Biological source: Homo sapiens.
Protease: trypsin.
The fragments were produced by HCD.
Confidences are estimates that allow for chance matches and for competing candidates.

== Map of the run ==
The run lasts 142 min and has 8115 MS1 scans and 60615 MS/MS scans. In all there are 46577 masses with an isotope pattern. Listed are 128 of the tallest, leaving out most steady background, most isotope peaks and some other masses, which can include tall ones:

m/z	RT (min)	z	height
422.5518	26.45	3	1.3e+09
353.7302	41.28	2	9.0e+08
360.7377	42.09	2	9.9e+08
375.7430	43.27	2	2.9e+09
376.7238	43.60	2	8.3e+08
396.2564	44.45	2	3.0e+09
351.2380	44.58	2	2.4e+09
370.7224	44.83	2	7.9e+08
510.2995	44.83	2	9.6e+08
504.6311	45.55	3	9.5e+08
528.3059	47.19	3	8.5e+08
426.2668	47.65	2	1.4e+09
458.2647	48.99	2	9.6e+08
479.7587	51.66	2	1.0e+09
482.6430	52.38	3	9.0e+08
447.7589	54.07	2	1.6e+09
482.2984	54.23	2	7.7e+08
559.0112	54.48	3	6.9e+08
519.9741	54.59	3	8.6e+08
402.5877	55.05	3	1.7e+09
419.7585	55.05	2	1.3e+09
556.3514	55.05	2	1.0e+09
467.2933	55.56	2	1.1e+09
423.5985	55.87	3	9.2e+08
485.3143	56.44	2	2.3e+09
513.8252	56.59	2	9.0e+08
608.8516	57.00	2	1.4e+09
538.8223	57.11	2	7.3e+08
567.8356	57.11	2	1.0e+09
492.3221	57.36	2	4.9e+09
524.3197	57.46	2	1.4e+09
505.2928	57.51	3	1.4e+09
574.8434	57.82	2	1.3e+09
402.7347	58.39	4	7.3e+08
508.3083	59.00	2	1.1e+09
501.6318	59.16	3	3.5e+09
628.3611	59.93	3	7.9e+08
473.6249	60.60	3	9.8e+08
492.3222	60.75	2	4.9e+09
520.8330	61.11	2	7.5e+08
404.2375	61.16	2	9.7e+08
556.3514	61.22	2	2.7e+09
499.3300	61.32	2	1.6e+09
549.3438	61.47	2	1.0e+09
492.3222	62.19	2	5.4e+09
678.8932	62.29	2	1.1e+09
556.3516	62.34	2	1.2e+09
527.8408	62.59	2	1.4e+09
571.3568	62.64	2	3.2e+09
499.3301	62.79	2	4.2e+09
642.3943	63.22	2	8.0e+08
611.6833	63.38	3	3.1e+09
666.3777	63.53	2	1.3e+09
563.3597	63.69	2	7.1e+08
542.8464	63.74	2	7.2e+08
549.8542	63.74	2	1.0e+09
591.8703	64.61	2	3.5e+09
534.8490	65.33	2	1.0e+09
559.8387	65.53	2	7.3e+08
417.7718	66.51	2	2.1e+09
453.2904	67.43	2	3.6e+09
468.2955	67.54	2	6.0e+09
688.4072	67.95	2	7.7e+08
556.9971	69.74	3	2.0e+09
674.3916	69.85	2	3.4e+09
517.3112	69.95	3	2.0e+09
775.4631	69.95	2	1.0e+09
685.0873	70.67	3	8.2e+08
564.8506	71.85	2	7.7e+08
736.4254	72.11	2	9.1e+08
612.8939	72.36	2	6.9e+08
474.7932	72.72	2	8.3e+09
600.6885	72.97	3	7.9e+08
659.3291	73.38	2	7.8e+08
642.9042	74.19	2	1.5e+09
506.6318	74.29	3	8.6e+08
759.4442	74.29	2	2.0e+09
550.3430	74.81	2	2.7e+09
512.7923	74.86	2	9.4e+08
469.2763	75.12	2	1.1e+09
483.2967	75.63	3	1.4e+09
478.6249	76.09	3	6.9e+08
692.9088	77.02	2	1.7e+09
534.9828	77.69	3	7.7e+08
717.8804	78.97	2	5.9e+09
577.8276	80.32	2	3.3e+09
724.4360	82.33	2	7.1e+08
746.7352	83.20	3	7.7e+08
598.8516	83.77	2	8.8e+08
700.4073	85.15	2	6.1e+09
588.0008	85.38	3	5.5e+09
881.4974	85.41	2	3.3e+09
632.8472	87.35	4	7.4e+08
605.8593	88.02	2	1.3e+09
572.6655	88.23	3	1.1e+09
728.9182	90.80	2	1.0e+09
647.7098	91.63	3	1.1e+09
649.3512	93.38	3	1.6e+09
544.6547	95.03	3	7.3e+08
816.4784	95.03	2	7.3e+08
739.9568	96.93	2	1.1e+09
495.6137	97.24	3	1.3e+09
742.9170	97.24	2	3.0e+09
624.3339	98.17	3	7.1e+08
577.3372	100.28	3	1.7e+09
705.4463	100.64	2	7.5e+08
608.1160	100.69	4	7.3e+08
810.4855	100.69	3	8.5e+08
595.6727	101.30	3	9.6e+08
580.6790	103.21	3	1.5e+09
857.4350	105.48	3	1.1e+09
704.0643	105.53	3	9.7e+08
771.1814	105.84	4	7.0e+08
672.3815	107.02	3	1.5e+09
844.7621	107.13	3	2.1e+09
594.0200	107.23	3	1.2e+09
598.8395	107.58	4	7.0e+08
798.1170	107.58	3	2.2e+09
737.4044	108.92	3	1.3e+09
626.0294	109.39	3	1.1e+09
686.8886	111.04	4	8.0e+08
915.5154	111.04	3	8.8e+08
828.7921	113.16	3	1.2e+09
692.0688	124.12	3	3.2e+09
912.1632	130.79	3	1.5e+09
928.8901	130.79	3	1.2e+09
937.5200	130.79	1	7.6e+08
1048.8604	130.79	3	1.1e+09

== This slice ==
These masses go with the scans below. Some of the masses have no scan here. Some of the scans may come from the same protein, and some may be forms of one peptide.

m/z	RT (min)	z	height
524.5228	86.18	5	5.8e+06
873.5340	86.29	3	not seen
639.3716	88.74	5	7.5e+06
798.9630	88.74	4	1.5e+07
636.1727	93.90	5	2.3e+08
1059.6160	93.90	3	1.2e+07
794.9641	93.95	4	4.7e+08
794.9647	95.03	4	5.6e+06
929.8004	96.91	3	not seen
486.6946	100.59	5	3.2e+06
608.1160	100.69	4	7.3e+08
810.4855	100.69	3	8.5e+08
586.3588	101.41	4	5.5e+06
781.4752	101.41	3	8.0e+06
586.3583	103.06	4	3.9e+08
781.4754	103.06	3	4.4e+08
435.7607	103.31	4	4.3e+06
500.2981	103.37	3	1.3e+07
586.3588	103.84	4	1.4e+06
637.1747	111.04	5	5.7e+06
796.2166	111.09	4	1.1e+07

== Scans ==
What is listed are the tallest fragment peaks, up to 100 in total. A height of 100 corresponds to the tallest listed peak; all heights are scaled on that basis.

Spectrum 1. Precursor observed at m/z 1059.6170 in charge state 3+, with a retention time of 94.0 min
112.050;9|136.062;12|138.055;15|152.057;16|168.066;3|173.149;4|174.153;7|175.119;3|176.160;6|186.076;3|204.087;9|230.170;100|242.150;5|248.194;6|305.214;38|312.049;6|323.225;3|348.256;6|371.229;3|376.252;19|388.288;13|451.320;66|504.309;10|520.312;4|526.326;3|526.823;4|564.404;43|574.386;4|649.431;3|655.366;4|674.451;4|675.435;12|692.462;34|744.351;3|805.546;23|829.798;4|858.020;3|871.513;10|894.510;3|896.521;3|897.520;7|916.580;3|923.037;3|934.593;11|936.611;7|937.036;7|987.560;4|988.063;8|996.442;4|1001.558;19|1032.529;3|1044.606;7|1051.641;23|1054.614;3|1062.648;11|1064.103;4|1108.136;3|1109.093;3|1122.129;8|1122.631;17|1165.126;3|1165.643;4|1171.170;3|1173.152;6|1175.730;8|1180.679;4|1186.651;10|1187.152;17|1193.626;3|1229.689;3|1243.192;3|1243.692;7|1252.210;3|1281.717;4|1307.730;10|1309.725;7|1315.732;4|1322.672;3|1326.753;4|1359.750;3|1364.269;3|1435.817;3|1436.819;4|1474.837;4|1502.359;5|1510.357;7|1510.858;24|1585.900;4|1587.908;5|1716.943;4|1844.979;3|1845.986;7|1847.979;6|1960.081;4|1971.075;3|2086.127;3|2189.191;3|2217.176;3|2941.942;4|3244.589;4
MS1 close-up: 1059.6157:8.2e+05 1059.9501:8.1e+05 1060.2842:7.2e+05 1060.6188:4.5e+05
Candidate: [TMTpro]-AQK[TMTpro]DEEK[TMTpro]MEIQEIQLK[TMTpro] (99%)
Protein: Tropomyosin alpha-1 chain (TPM1, P09493)
Fragment matches:
451.320: y1
564.404: y2
305.214: cleaved tag
692.462: y3
1051.641: b4
805.546: y4
1001.558: b9^2
376.252: b1
1187.152: b12^2 13C
1122.631: b11^2 13C
675.435: y3-17
1062.648: y6
934.593: y5
871.513: b7^2
504.309: b2
1186.651: b12^2
1122.129: b11^2
1175.730: y7
937.036: b8^2
936.611: b3
1309.725: b6
1243.692: b13^2 13C
348.256: a1
242.150: internal IQ
674.451: y3-18
1436.819: y9 13C
1180.679: b5
655.366: b6^2
1243.192: b13^2
526.326: b4^2
1435.817: y9
916.580: y5-18

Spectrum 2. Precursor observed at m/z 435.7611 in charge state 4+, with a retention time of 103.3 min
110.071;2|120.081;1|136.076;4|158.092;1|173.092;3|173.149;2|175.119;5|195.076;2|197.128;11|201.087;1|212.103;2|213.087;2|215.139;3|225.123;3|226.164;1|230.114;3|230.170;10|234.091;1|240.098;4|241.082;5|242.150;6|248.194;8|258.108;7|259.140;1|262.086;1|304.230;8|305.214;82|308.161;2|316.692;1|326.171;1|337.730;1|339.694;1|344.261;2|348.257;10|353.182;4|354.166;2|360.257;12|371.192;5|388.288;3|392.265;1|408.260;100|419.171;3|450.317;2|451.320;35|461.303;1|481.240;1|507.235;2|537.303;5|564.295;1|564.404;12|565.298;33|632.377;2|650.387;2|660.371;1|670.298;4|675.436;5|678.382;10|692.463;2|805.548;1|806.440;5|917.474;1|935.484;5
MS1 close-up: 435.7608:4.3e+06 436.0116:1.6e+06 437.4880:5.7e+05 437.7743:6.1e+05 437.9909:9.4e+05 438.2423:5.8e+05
Candidate: [TMTpro]-MELQEIQLK[TMTpro] (50%); else [TMTpro]-MEIQEIQLK[TMTpro] (50%)
Protein: Tropomyosin alpha-1 chain (TPM1, P09493) (or a close relative)
Fragment matches (best match):
408.260: a1
305.214: cleaved tag
451.320: y1
565.298: b2
564.404: y2
678.382: b3
258.108: internal QE
242.150: internal LQ
806.440: b4
537.303: a2
371.192: internal ELQ
935.484: b5
675.436: y3-17
353.182: internal ELQ-18
240.098: internal QE-18
230.114: internal QE-28
692.463: y3
650.387: a3
226.164: y1^2
660.371: b3-18
805.548: y4
917.474: b5-18

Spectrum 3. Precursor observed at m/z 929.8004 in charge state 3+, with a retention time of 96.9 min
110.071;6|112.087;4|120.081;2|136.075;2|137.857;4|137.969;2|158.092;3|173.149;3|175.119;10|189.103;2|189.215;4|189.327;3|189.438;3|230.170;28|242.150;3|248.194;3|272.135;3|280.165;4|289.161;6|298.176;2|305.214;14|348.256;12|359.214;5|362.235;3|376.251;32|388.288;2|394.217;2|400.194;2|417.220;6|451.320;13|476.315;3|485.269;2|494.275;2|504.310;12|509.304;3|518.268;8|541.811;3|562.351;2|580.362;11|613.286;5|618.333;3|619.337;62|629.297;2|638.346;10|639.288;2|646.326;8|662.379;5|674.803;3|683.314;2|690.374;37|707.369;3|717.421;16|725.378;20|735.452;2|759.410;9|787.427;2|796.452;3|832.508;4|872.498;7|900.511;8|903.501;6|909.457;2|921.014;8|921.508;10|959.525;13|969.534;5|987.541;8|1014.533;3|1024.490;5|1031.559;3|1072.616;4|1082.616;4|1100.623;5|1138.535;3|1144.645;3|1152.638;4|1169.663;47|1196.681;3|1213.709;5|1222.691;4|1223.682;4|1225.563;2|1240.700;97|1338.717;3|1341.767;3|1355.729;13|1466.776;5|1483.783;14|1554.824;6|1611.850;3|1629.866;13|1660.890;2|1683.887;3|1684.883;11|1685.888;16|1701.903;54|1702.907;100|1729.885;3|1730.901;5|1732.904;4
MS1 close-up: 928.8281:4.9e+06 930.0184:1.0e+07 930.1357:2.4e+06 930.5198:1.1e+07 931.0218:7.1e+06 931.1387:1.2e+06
Candidate: [TMTpro]-GFESPSDNSSAM[Oxidation]LLQWHEK[TMTpro] (99%)
Protein: Actin-related protein 2/3 complex subunit 5 (ARPC5, O15511)
Fragment matches:
1240.700: y7-17
725.378: b4
717.421: y3
305.214: cleaved tag
451.320: y1
580.362: y2
638.346: b3
903.501: y4
110.071: immonium H
1024.490: b7
359.214: y3^2
509.304: b2
1031.559: y5
1014.533: y5-17
1138.535: b8
362.235: b1
1144.645: y6
707.369: b4-18
909.457: b6
120.081: immonium F
562.351: y2-18
1225.563: b9
Probable second peptide in the scan: [TMTpro]-AQDAPLSLLQTQGGR/2 at m/z 930.02, with y1 175.119, y3 289.161, y4 417.220, b2 504.310, y5 518.268, b3 619.337, y6 646.326, b4 690.374, y7 759.410, b5 787.427, y8 872.498, b6 900.511, y9 959.525, b7 987.541, y10 1072.616, b8 1100.623, y11 1169.663, b9 1213.709, b10 1341.767, y13 1355.729, y14 1483.783

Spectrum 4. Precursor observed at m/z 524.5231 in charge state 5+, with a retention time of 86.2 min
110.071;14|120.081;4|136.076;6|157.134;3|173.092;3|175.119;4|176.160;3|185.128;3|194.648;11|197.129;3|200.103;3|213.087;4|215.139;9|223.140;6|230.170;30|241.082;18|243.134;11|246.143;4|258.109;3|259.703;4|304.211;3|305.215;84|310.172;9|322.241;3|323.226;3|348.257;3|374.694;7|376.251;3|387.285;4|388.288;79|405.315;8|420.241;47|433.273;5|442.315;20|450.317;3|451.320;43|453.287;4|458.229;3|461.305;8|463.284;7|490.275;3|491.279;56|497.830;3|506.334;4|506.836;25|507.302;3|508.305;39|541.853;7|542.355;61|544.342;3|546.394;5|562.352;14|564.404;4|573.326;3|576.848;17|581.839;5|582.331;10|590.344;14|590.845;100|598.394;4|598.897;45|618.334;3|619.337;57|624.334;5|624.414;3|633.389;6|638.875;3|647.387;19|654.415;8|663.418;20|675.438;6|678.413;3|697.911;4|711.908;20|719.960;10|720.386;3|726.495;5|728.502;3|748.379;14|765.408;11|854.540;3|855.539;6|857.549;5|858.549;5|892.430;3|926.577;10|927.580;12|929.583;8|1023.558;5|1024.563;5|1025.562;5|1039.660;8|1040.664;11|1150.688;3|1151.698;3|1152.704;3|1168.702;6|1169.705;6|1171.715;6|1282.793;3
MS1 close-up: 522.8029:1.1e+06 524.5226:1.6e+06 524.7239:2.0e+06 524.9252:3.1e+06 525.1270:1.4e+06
Candidate: [TMTpro]-DAQEK[TMTpro]LELAEK[TMTpro]K[TMTpro] (99%)
Protein: Tropomyosin alpha-1 chain (TPM1, P09493) (or a close relative)
Fragment matches:
590.845: b5^2
305.215: cleaved tag
542.355: y4^2
619.337: b3
491.279: b2
420.241: b1
598.897: y5^2
451.320: y1
506.836: y3^2
711.908: b7^2
442.315: y2^2
663.418: y6^2
647.387: b6^2
562.352: internal EK[TMTpro]
748.379: b4
243.134: internal LE
719.960: y7^2
582.331: b5-17^2
215.139: internal LE-28
654.415: y6-18^2
463.284: a2
675.438: internal EK[TMTpro]L
633.389: internal AEK[TMTpro]
581.839: b5-18^2
546.394: internal K[TMTpro]L
624.414: y8^3
544.342: internal EK[TMTpro]-18
157.134: internal LA-28
497.830: y3-18^2
185.128: internal LA
638.875: b6-17^2
200.103: internal AQ
720.386: a4
258.109: internal QE

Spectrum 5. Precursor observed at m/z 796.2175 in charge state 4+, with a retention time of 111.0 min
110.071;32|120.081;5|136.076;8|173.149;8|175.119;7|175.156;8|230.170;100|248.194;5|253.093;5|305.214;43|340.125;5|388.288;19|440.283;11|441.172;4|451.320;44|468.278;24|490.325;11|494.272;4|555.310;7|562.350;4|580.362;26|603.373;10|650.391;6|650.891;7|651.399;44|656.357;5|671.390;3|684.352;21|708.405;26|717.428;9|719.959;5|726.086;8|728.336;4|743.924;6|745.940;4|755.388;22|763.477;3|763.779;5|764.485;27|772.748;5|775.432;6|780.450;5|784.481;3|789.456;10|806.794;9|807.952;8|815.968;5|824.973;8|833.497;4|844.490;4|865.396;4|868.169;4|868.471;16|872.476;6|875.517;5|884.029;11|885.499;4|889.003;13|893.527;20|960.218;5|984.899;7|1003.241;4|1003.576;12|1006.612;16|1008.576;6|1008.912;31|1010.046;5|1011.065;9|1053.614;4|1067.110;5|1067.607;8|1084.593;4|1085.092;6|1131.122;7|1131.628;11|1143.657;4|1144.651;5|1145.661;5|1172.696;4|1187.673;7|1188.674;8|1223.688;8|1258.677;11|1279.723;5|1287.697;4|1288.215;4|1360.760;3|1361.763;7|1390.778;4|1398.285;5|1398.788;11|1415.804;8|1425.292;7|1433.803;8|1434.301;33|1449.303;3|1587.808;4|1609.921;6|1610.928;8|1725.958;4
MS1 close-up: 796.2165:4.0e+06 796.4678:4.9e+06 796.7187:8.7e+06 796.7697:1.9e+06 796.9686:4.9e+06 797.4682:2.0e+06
Candidate: [TMTpro]-YSEALK[TMTpro]DAQEK[TMTpro]LELAEK[TMTpro] (99%)
Protein: Tropomyosin alpha-1 chain (TPM1, P09493) (or a close relative)
Fragment matches:
451.320: y1
651.399: y3
305.214: cleaved tag
764.485: y4
708.405: b7^2
580.362: y2
468.278: b1
755.388: b4
684.352: b3
893.527: y5
868.471: b5
1006.612: y6
440.283: a1
884.029: y10^2
1398.788: b7-17
806.794: b13^3
726.086: b11^3
1415.804: b7
807.952: b9^2
136.076: immonium Y
650.891: b6^2
555.310: b2
872.476: b10^2
743.924: b8^2
656.357: a3
875.517: y5-18
719.959: y7^2
763.779: b12^3
844.490: b14^3
868.169: b15^3
562.350: y2-18
784.481: y8^2

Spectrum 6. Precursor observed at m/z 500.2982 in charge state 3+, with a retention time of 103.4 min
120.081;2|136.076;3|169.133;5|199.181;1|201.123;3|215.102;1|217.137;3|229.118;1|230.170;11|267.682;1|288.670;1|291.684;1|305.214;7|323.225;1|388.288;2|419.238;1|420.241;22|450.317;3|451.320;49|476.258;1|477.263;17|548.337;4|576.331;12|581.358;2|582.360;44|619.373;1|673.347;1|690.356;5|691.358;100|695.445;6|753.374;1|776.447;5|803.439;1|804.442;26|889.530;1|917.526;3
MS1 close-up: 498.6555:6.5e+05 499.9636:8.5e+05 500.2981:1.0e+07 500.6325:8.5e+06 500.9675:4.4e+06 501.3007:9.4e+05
Candidate: [TMTpro]-N[Deamidated]GVDLLMK[TMTpro] (99%)
Protein: Actin-related protein 2/3 complex subunit 5 (ARPC5, O15511) (or a close relative)
Fragment matches:
691.358: b4
451.320: y1
582.360: y2
804.442: b5
420.241: b1
477.263: b2
576.331: b3
305.214: cleaved tag
695.445: y3
776.447: a5
548.337: a3
201.123: internal DL-28
917.526: b6
673.347: b4-18
229.118: internal DL
291.684: y2^2
215.102: internal VD
889.530: a6

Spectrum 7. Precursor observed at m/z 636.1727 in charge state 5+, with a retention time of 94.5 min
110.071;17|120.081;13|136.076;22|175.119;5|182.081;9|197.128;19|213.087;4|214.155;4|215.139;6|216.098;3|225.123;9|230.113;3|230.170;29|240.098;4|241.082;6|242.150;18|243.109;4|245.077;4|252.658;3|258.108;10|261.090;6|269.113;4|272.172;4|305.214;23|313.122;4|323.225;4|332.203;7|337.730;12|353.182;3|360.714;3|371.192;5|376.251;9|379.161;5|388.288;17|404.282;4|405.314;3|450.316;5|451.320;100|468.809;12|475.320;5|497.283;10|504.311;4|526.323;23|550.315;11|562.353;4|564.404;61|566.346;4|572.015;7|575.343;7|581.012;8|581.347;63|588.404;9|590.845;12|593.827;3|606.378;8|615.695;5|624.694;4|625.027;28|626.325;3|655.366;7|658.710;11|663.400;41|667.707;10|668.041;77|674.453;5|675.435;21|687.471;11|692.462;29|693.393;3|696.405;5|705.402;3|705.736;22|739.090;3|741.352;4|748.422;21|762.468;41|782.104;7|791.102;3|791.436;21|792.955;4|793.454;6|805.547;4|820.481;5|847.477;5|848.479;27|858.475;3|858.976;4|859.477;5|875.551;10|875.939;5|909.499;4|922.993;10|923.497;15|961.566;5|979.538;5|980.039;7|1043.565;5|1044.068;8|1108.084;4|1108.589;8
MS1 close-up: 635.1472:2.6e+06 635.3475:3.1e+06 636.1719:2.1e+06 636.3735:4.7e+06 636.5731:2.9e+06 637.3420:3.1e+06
Same neutral mass as scan 1, in a different charge state and at about the same time. Recurring here: scan 1's b1, b2, b4^2, b6^2, y1, y2, y3 and y4.
Candidate: [TMTpro]-AQK[TMTpro]DEEK[TMTpro]MEIQEIQLK[TMTpro] (99%)
Protein: Tropomyosin alpha-1 chain (TPM1, P09493)
Fragment matches:
451.320: y1
668.041: b9^3
581.347: b7^3
564.404: y2
692.462: y3
625.027: b8^3
526.323: b4^2
305.214: cleaved tag
705.736: b10^3
791.436: b12^3
675.435: y3-17
748.422: b11^3
242.150: internal IQ
590.845: b5^2
468.809: b3^2
258.108: internal QE
376.251: b1
655.366: b6^2
261.090: internal ME
371.192: internal EIQ
674.453: y3-18
504.311: b2
562.353: internal EK[TMTpro]
214.155: internal IQ-28
240.098: internal QE-18
245.077: internal DE
805.547: y4
693.393: internal EK[TMTpro]M
353.182: internal EIQ-18
230.113: internal QE-28

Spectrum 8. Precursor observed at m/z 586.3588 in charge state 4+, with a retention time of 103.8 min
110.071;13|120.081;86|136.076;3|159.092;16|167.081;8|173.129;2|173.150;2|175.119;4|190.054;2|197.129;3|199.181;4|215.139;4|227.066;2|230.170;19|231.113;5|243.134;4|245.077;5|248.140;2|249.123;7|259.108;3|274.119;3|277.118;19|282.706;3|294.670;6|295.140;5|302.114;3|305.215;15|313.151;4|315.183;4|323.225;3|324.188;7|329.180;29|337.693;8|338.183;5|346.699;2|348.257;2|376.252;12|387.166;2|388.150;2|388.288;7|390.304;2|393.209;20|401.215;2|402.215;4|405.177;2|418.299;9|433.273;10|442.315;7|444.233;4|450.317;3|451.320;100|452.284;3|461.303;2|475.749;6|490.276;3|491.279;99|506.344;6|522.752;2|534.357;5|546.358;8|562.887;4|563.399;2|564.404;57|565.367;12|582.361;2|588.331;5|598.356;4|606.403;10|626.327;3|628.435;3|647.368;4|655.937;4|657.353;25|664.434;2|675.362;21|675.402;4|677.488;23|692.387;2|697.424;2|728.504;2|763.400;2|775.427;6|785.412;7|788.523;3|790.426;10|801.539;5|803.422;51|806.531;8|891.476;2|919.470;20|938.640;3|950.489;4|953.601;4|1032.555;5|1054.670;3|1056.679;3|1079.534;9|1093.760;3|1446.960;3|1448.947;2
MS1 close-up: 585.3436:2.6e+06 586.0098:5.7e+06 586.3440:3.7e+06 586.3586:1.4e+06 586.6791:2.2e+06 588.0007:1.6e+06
Candidate: [TMTpro]-QLEDELVSLQK[TMTpro]K[TMTpro] (99%)
Protein: Tropomyosin alpha-1 chain (TPM1, P09493)
Fragment matches:
451.320: y1
919.470: b5
305.215: cleaved tag
433.273: b1
790.426: b4
606.403: y5^2
546.358: b2
442.315: y2^2
506.344: y3^2
1032.555: b6
675.402: b3
562.887: y4^2
655.937: y6^2
891.476: a5

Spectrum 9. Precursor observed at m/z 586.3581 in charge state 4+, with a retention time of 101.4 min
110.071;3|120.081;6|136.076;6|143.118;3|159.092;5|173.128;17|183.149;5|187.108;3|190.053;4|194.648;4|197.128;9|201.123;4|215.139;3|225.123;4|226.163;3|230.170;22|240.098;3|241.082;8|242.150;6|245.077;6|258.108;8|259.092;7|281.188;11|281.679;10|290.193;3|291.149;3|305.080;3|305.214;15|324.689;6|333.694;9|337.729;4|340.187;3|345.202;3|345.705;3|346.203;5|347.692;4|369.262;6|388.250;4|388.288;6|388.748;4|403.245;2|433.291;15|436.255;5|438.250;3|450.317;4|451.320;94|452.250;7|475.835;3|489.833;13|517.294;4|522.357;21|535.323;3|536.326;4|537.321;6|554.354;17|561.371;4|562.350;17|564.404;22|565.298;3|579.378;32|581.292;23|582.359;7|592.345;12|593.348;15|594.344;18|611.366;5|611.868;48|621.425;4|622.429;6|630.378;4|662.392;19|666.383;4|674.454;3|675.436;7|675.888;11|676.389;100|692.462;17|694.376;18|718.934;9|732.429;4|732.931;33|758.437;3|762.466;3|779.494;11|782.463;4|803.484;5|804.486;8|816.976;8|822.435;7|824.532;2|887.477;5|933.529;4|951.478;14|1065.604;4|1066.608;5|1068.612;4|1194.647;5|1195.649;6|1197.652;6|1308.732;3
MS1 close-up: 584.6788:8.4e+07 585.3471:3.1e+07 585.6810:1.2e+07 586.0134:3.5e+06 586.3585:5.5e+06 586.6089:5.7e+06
Candidate: [TMTpro]-K[TMTpro]QLEDELVSLQK[TMTpro] (99%)
Protein: Tropomyosin alpha-1 chain (TPM1, P09493)
Fragment matches:
676.389: b6^2
451.320: y1
611.868: b5^2
732.931: b7^2
579.378: y2
692.462: y3
554.354: b4^2
173.128: internal SL-28
562.350: y2-17
433.291: b2^2
305.214: cleaved tag
489.833: b3^2
779.494: y4
281.679: y2-17^2
816.976: b9-18^2
675.436: y3-17
369.262: b1^2
245.077: internal ED
242.150: internal QL
782.463: b8^2
201.123: internal SL
561.371: y2-18
290.193: y2^2
762.466: y4-17
226.163: y1^2
187.108: internal VS
674.454: y3-18

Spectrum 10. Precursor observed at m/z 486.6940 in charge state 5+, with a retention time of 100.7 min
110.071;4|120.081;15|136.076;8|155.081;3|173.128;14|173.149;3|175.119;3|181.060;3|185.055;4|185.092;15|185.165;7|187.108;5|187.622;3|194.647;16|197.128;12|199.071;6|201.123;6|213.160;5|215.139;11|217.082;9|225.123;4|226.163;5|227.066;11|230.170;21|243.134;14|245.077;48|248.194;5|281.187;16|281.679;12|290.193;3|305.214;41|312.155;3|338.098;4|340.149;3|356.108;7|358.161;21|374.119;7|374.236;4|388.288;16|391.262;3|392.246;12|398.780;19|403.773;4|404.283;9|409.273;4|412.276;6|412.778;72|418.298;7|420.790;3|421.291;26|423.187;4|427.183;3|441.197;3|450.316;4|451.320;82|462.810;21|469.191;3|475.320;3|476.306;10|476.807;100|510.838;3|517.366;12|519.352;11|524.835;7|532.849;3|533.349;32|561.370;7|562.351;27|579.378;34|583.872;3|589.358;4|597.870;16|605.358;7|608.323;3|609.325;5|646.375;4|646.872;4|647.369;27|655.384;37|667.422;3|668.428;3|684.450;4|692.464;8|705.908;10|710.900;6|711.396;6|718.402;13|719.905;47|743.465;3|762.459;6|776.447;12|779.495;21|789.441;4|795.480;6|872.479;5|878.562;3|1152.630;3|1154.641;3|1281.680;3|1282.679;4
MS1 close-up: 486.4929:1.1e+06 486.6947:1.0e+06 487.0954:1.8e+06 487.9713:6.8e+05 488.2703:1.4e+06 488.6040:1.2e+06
Against scan 9, this peptide measures about 87.03 Da heavier. Recurring here: that scan's y1, y1^2, y2, y2^2, y3 and y4. Shifted by that mass, divided by the ion's charge: scan 9's b1^2 to 412.778 (b2^2 here), b2^2 to 476.807 (b3^2 here), b3^2 to 533.349 (b4^2 here), b4^2 to 597.870 (b5^2 here), b5^2 to 655.384 (b6^2 here).
Candidate: [TMTpro]-SK[TMTpro]QLEDELVSLQK[TMTpro] (99%)
Protein: Tropomyosin alpha-1 chain (TPM1, P09493)
Fragment matches:
476.807: b3^2
451.320: y1
412.778: b2^2
245.077: internal ED
719.905: b7^2
305.214: cleaved tag
655.384: b6^2
579.378: y2
533.349: b4^2
562.351: y2-17
358.161: internal LED
779.495: y4
597.870: b5^2
243.134: internal LE
173.128: internal SL-28
776.447: b8^2
392.246: b1
281.679: y2-17^2
215.139: internal LE-28
227.066: internal ED-18
217.082: internal ED-28
692.464: y3
374.119: internal EDE
356.108: internal EDE-18
524.835: b4-17^2
561.370: y2-18
185.165: internal LV-28
711.396: b7-17^2
710.900: b7-18^2
201.123: internal SL
226.163: y1^2
187.108: internal VS
213.160: internal LV
403.773: b2-18^2
646.872: b6-17^2
646.375: b6-18^2
589.358: b5-17^2
225.123: internal LE-18
878.562: y5
290.193: y2^2
340.149: internal LED-18

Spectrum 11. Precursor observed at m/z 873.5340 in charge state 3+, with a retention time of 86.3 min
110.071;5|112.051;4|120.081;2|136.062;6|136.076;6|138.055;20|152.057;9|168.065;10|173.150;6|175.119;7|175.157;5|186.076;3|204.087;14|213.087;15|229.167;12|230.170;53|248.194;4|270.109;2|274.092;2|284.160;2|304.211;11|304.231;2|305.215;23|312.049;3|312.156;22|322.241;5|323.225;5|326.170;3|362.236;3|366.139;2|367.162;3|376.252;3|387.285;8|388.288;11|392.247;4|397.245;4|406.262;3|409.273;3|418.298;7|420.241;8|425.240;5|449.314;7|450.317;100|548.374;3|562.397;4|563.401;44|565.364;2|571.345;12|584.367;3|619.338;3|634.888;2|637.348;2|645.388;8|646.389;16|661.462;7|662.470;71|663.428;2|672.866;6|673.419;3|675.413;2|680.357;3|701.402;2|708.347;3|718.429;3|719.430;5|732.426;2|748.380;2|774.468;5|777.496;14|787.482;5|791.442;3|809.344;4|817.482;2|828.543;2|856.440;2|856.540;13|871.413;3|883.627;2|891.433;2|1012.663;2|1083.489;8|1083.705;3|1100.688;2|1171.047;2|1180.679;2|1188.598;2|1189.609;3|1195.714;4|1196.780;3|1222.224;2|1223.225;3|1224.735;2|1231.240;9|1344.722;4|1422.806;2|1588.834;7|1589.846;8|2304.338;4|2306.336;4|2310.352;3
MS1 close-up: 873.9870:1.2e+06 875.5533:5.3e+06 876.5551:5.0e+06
The same neutral mass as scan 4, in a different charge state and at about the same time. Shared peaks include scan 4's b1, b3 and b4.
Candidate: [TMTpro]-DAQEK[TMTpro]LELAEK[TMTpro]K[TMTpro] (90%)
Protein: Tropomyosin alpha-1 chain (TPM1, P09493) (or a close relative)
Fragment matches:
305.215: cleaved tag
420.241: b1
392.247: a1
1196.780: y5
619.338: b3
1083.705: y4
748.380: b4
883.627: y2
1012.663: y3
1422.806: b7
1180.679: b5

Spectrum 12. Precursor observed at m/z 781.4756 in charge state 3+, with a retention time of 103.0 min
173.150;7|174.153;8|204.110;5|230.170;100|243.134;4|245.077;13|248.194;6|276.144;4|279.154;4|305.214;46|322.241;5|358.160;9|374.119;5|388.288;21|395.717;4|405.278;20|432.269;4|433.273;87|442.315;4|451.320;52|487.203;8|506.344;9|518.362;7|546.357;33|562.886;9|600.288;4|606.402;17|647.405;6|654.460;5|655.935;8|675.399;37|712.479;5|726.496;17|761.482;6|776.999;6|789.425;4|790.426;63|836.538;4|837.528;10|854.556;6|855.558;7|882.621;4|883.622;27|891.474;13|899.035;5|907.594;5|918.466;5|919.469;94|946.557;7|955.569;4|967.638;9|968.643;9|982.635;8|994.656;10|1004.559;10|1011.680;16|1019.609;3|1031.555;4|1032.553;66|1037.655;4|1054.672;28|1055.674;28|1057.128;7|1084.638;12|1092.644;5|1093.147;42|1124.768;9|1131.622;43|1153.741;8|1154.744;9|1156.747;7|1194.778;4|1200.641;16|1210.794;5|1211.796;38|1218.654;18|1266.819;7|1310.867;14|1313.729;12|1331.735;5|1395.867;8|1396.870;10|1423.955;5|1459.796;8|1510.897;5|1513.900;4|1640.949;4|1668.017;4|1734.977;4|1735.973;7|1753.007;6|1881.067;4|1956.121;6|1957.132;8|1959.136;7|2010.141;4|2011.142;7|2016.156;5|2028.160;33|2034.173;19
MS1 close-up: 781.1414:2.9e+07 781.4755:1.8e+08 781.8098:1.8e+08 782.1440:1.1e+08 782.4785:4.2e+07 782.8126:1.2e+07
Same neutral mass as scan 8, at another charge. Shared peaks include scan 8's b5, b6, y1, y2^2, y3^2, y4^2, y5^2 and y6^2.
Candidate: [TMTpro]-QLEDELVSLQK[TMTpro]K[TMTpro] (99%)
Protein: Tropomyosin alpha-1 chain (TPM1, P09493)
Fragment matches:
919.469: b5
433.273: b1
1032.553: b6
790.426: b4
451.320: y1
305.214: cleaved tag
1131.622: b7
1211.796: y5
675.399: b3
546.357: b2
883.622: y2
405.278: a1
1218.654: b8
606.402: y5^2
1200.641: b8-18
1011.680: y3
1310.867: y6
891.474: a5
245.077: internal ED
1313.729: b9-18
1004.559: a6
994.656: y3-17
358.160: internal LED
1124.768: y4
506.344: y3^2
562.886: y4^2
1459.796: b10
487.203: internal LEDE
655.935: y6^2
518.362: a2
946.557: b11^2
776.999: y8^2
761.482: internal SLQK[TMTpro]
647.405: a3
899.035: y10^2
374.119: internal EDE
1423.955: y7
712.479: y7^2
1331.735: b9
955.569: y11^2
243.134: internal LE
442.315: y2^2
1194.778: y5-17
1668.017: y9

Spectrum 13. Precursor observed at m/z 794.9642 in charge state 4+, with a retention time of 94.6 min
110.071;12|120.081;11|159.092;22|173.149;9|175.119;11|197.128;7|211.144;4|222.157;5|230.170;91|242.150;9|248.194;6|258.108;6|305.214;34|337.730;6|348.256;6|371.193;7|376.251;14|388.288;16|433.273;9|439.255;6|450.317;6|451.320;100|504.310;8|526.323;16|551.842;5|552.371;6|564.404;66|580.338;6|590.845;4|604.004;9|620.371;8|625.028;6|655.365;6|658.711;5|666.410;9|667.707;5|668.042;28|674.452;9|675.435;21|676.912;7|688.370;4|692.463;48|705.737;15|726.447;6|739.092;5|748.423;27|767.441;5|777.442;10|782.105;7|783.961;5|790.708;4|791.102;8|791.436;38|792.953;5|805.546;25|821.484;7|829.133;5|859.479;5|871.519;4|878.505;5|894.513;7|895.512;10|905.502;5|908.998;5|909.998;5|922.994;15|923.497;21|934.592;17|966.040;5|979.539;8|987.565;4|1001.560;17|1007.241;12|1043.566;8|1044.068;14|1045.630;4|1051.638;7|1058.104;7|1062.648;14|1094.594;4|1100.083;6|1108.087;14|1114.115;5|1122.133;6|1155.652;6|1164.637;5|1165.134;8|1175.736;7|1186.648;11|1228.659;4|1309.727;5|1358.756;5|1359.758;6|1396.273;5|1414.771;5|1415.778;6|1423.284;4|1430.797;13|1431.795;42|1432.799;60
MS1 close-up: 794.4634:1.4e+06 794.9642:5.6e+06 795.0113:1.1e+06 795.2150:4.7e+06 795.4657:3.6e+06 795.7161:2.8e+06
The same neutral mass as scan 7, in a different charge state and at about the same time. Recurring here: scan 7's b9^3, b10^3, b11^3, b12^3, y1, y2, y3 and y4.
Candidate: [TMTpro]-AQK[TMTpro]DEEK[TMTpro]MEIQEIQLK[TMTpro] (99%)
Protein: Tropomyosin alpha-1 chain (TPM1, P09493)
Fragment matches:
451.320: y1
564.404: y2
692.463: y3
791.436: b12^3
305.214: cleaved tag
668.042: b9^3
748.423: b11^3
805.546: y4
675.435: y3-17
1001.560: b9^2
934.592: y5
526.323: b4^2
705.737: b10^3
376.251: b1
1062.648: y6
1186.648: b12^2
674.452: y3-18
242.150: internal IQ
504.310: b2
1175.736: y7
1058.104: b10^2
1051.638: b4
371.193: internal EIQ
348.256: a1
1122.133: b11^2
655.365: b6^2
625.028: b8^3
258.108: internal QE
829.133: b13^3
1309.727: b6
590.845: b5^2
871.519: b7^2
790.708: precursor-17^4
1045.630: y6-17

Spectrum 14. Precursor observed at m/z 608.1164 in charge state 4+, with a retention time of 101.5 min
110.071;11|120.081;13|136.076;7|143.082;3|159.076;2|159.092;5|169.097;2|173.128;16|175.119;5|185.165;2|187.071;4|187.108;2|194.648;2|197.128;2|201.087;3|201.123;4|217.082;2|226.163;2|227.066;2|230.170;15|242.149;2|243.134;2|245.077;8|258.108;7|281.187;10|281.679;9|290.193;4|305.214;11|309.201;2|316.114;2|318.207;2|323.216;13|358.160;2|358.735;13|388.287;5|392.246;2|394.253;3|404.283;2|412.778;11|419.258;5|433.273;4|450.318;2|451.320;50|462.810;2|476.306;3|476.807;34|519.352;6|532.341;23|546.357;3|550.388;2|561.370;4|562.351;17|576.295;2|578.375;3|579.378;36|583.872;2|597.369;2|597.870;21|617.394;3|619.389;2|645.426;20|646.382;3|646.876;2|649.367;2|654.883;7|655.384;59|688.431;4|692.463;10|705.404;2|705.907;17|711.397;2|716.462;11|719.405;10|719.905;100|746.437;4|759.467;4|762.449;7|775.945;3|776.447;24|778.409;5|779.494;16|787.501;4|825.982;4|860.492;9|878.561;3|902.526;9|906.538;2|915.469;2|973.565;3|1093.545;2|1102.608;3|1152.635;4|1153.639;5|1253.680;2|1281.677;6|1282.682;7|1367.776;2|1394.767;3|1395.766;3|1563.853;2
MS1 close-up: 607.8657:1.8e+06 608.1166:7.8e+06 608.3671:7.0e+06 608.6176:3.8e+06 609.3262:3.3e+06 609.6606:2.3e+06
The same neutral mass as scan 10, at another charge. Shared peaks include that scan's b8^2, y1, y1^2, y2, y2^2, y3, y4 and y5.
Candidate: [TMTpro]-SK[TMTpro]QLEDELVSLQK[TMTpro] (99%)
Protein: Tropomyosin alpha-1 chain (TPM1, P09493)
Fragment matches:
719.905: b7^2
655.384: b6^2
451.320: y1
579.378: y2
476.807: b3^2
776.447: b8^2
597.870: b5^2
562.351: y2-17
173.128: internal SL-28
779.494: y4
412.778: b2^2
305.214: cleaved tag
692.463: y3
860.492: b10-18^2
281.679: y2-17^2
245.077: internal ED
201.123: internal SL
561.370: y2-18
825.982: b9^2
290.193: y2^2
646.382: b6-18^2
878.561: y5
358.160: internal LED
392.246: b1
227.066: internal ED-18
242.149: internal QL
226.163: y1^2
646.876: b6-17^2
187.108: internal VS
169.097: internal VS-18
243.134: internal LE
711.397: b7-17^2
217.082: internal ED-28

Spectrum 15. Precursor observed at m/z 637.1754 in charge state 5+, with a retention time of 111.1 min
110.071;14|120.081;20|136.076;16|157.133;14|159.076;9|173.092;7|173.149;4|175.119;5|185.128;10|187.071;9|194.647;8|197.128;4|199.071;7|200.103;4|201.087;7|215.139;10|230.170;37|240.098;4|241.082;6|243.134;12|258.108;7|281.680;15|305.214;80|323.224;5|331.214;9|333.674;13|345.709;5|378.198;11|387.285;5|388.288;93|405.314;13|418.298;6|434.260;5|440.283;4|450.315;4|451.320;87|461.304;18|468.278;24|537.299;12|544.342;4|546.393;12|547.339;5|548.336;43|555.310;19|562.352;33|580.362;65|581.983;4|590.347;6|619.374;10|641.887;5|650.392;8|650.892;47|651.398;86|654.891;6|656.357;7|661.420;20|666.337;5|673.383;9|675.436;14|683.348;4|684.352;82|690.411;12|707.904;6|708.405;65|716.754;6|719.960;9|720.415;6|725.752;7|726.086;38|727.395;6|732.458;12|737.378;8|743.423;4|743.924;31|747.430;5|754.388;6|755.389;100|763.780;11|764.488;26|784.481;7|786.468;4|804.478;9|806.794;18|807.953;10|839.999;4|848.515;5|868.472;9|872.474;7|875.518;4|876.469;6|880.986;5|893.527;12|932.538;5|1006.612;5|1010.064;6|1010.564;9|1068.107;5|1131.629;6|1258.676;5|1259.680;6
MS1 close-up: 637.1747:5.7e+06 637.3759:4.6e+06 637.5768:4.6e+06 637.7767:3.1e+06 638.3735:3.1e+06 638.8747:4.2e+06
Same neutral mass as scan 5, at another charge and at about the same time. Shared peaks include that scan's y1, y2, y3, y4, y5, y6, y7^2 and y8^2.
Candidate: [TMTpro]-YSEALK[TMTpro]DAQEK[TMTpro]LELAEK[TMTpro] (99%)
Protein: Tropomyosin alpha-1 chain (TPM1, P09493) (or a close relative)
Fragment matches:
755.389: b4
451.320: y1
651.398: y3
684.352: b3
305.214: cleaved tag
580.362: y2
708.405: b7^2
650.892: b6^2
548.336: internal K[TMTpro]D
726.086: b11^3
562.352: y2-18
743.924: b8^2
764.488: y4
468.278: b1
661.420: internal LK[TMTpro]D
555.310: b2
806.794: b13^3
136.076: immonium Y
281.680: y2-18^2
675.436: internal EK[TMTpro]L
157.133: internal AL-28
690.411: internal QEK[TMTpro]
537.299: b2-18
893.527: y5
546.393: internal LK[TMTpro]
732.458: internal ALK[TMTpro]D
243.134: internal LE
763.780: b12^3
619.374: internal K[TMTpro]DA
807.953: b9^2
185.128: internal AL
215.139: internal LE-28
868.472: b5
187.071: internal DA
804.478: internal EK[TMTpro]LE
159.076: internal DA-28
719.960: y7^2
737.378: b4-18
173.092: internal EA-28
201.087: internal EA
872.474: b10^2
258.108: internal QE
656.357: a3
784.481: y8^2
727.395: a4
932.538: y11-18^2
1006.612: y6
641.887: b6-18^2
666.337: b3-18
848.515: y9^2
747.430: internal K[TMTpro]DAQ
440.283: a1
839.999: y9-17^2
200.103: internal AQ
875.518: y5-18
240.098: internal QE-18

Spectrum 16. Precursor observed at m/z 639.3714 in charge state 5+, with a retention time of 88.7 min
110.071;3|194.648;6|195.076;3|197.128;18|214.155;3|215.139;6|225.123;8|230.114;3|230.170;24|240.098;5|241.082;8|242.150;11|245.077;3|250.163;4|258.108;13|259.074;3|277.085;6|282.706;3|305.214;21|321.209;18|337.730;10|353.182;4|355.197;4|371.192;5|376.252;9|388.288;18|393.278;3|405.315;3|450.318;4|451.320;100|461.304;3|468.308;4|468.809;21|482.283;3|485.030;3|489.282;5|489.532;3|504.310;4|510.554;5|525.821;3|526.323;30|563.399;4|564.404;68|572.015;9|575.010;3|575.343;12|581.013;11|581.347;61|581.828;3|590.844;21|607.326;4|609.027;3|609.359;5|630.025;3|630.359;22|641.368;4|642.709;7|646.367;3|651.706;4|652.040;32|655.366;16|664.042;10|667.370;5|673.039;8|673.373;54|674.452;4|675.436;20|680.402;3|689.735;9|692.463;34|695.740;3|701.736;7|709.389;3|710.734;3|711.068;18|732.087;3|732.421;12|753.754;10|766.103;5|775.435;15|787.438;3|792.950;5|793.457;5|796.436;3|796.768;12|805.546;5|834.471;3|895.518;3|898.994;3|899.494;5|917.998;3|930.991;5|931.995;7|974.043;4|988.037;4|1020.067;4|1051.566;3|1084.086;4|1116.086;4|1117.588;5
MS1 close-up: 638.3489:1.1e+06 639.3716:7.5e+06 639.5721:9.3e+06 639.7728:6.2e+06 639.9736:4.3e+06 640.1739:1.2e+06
Compared with scan 1, the neutral mass is about 15.99 Da heavier. Recurring here: scan 1's b1, b2, b4^2, b6^2, y1, y2, y3 and y4.
Candidate: [TMTpro]-AQK[TMTpro]DEEK[TMTpro]M[Oxidation]EIQEIQLK[TMTpro] (99%)
Protein: Tropomyosin alpha-1 chain (TPM1, P09493)
Fragment matches:
451.320: y1
564.404: y2
581.347: b7^3
673.373: b9^3
692.463: y3
526.323: b4^2
630.359: b8^3
468.809: b3^2
590.844: b5^2
305.214: cleaved tag
675.436: y3-17
711.068: b10^3
655.366: b6^2
258.108: internal QE
796.768: b12^3
242.150: internal IQ
753.754: b11^3
376.252: b1
277.085: internal M[Oxidation]E
805.546: y4
240.098: internal QE-18
371.192: internal EIQ
674.452: y3-18
504.310: b2
353.182: internal EIQ-18
259.074: internal M[Oxidation]E-18
214.155: internal IQ-28
282.706: y2^2
245.077: internal DE
709.389: internal EK[TMTpro]M[Oxidation]
230.114: internal QE-28

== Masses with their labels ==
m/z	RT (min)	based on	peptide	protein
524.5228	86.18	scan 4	[TMTpro]-DAQEK[TMTpro]LELAEK[TMTpro]K[TMTpro]	TPM1 (or a close relative)
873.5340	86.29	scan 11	[TMTpro]-DAQEK[TMTpro]LELAEK[TMTpro]K[TMTpro]	TPM1 (or a close relative)
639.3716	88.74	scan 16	[TMTpro]-AQK[TMTpro]DEEK[TMTpro]M[Oxidation]EIQEIQLK[TMTpro]	TPM1
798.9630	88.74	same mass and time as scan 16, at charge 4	[TMTpro]-AQK[TMTpro]DEEK[TMTpro]M[Oxidation]EIQEIQLK[TMTpro]	TPM1
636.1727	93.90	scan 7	[TMTpro]-AQK[TMTpro]DEEK[TMTpro]MEIQEIQLK[TMTpro]	TPM1
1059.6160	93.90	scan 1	[TMTpro]-AQK[TMTpro]DEEK[TMTpro]MEIQEIQLK[TMTpro]	TPM1
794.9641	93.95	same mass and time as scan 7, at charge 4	[TMTpro]-AQK[TMTpro]DEEK[TMTpro]MEIQEIQLK[TMTpro]	TPM1
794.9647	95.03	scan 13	[TMTpro]-AQK[TMTpro]DEEK[TMTpro]MEIQEIQLK[TMTpro]	TPM1
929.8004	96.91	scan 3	[TMTpro]-GFESPSDNSSAM[Oxidation]LLQWHEK[TMTpro]	ARPC5
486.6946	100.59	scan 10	[TMTpro]-SK[TMTpro]QLEDELVSLQK[TMTpro]	TPM1
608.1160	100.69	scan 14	[TMTpro]-SK[TMTpro]QLEDELVSLQK[TMTpro]	TPM1
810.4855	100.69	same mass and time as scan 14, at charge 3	[TMTpro]-SK[TMTpro]QLEDELVSLQK[TMTpro]	TPM1
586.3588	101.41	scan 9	[TMTpro]-K[TMTpro]QLEDELVSLQK[TMTpro]	TPM1
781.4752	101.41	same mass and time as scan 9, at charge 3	[TMTpro]-K[TMTpro]QLEDELVSLQK[TMTpro]	TPM1
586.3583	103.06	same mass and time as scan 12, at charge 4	[TMTpro]-QLEDELVSLQK[TMTpro]K[TMTpro]	TPM1
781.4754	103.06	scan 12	[TMTpro]-QLEDELVSLQK[TMTpro]K[TMTpro]	TPM1
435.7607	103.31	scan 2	[TMTpro]-MELQEIQLK[TMTpro] (I or L uncertain)	TPM1 (or a close relative)
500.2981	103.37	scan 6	[TMTpro]-N[Deamidated]GVDLLMK[TMTpro]	ARPC5 (or a close relative)
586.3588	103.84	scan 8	[TMTpro]-QLEDELVSLQK[TMTpro]K[TMTpro]	TPM1
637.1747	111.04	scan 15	[TMTpro]-YSEALK[TMTpro]DAQEK[TMTpro]LELAEK[TMTpro]	TPM1 (or a close relative)
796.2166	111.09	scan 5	[TMTpro]-YSEALK[TMTpro]DAQEK[TMTpro]LELAEK[TMTpro]	TPM1 (or a close relative)

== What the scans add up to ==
- Scans 1, 2, 4, 5, 7, 8, 9, 10, 11, 12, 13, 14, 15 and 16: 7 peptides of Tropomyosin alpha-1 chain (TPM1, P09493). These scans cover residues 36-49, 60-77 and 134-149 of its 284 residues. 3 of the peptides could also come from a close relative.
- Scans 3 and 6: 2 peptides of Actin-related protein 2/3 complex subunit 5 (ARPC5, O15511). These scans cover residues 101-108 and 113-131 of its 151 residues. 1 of the peptides could also come from a close relative.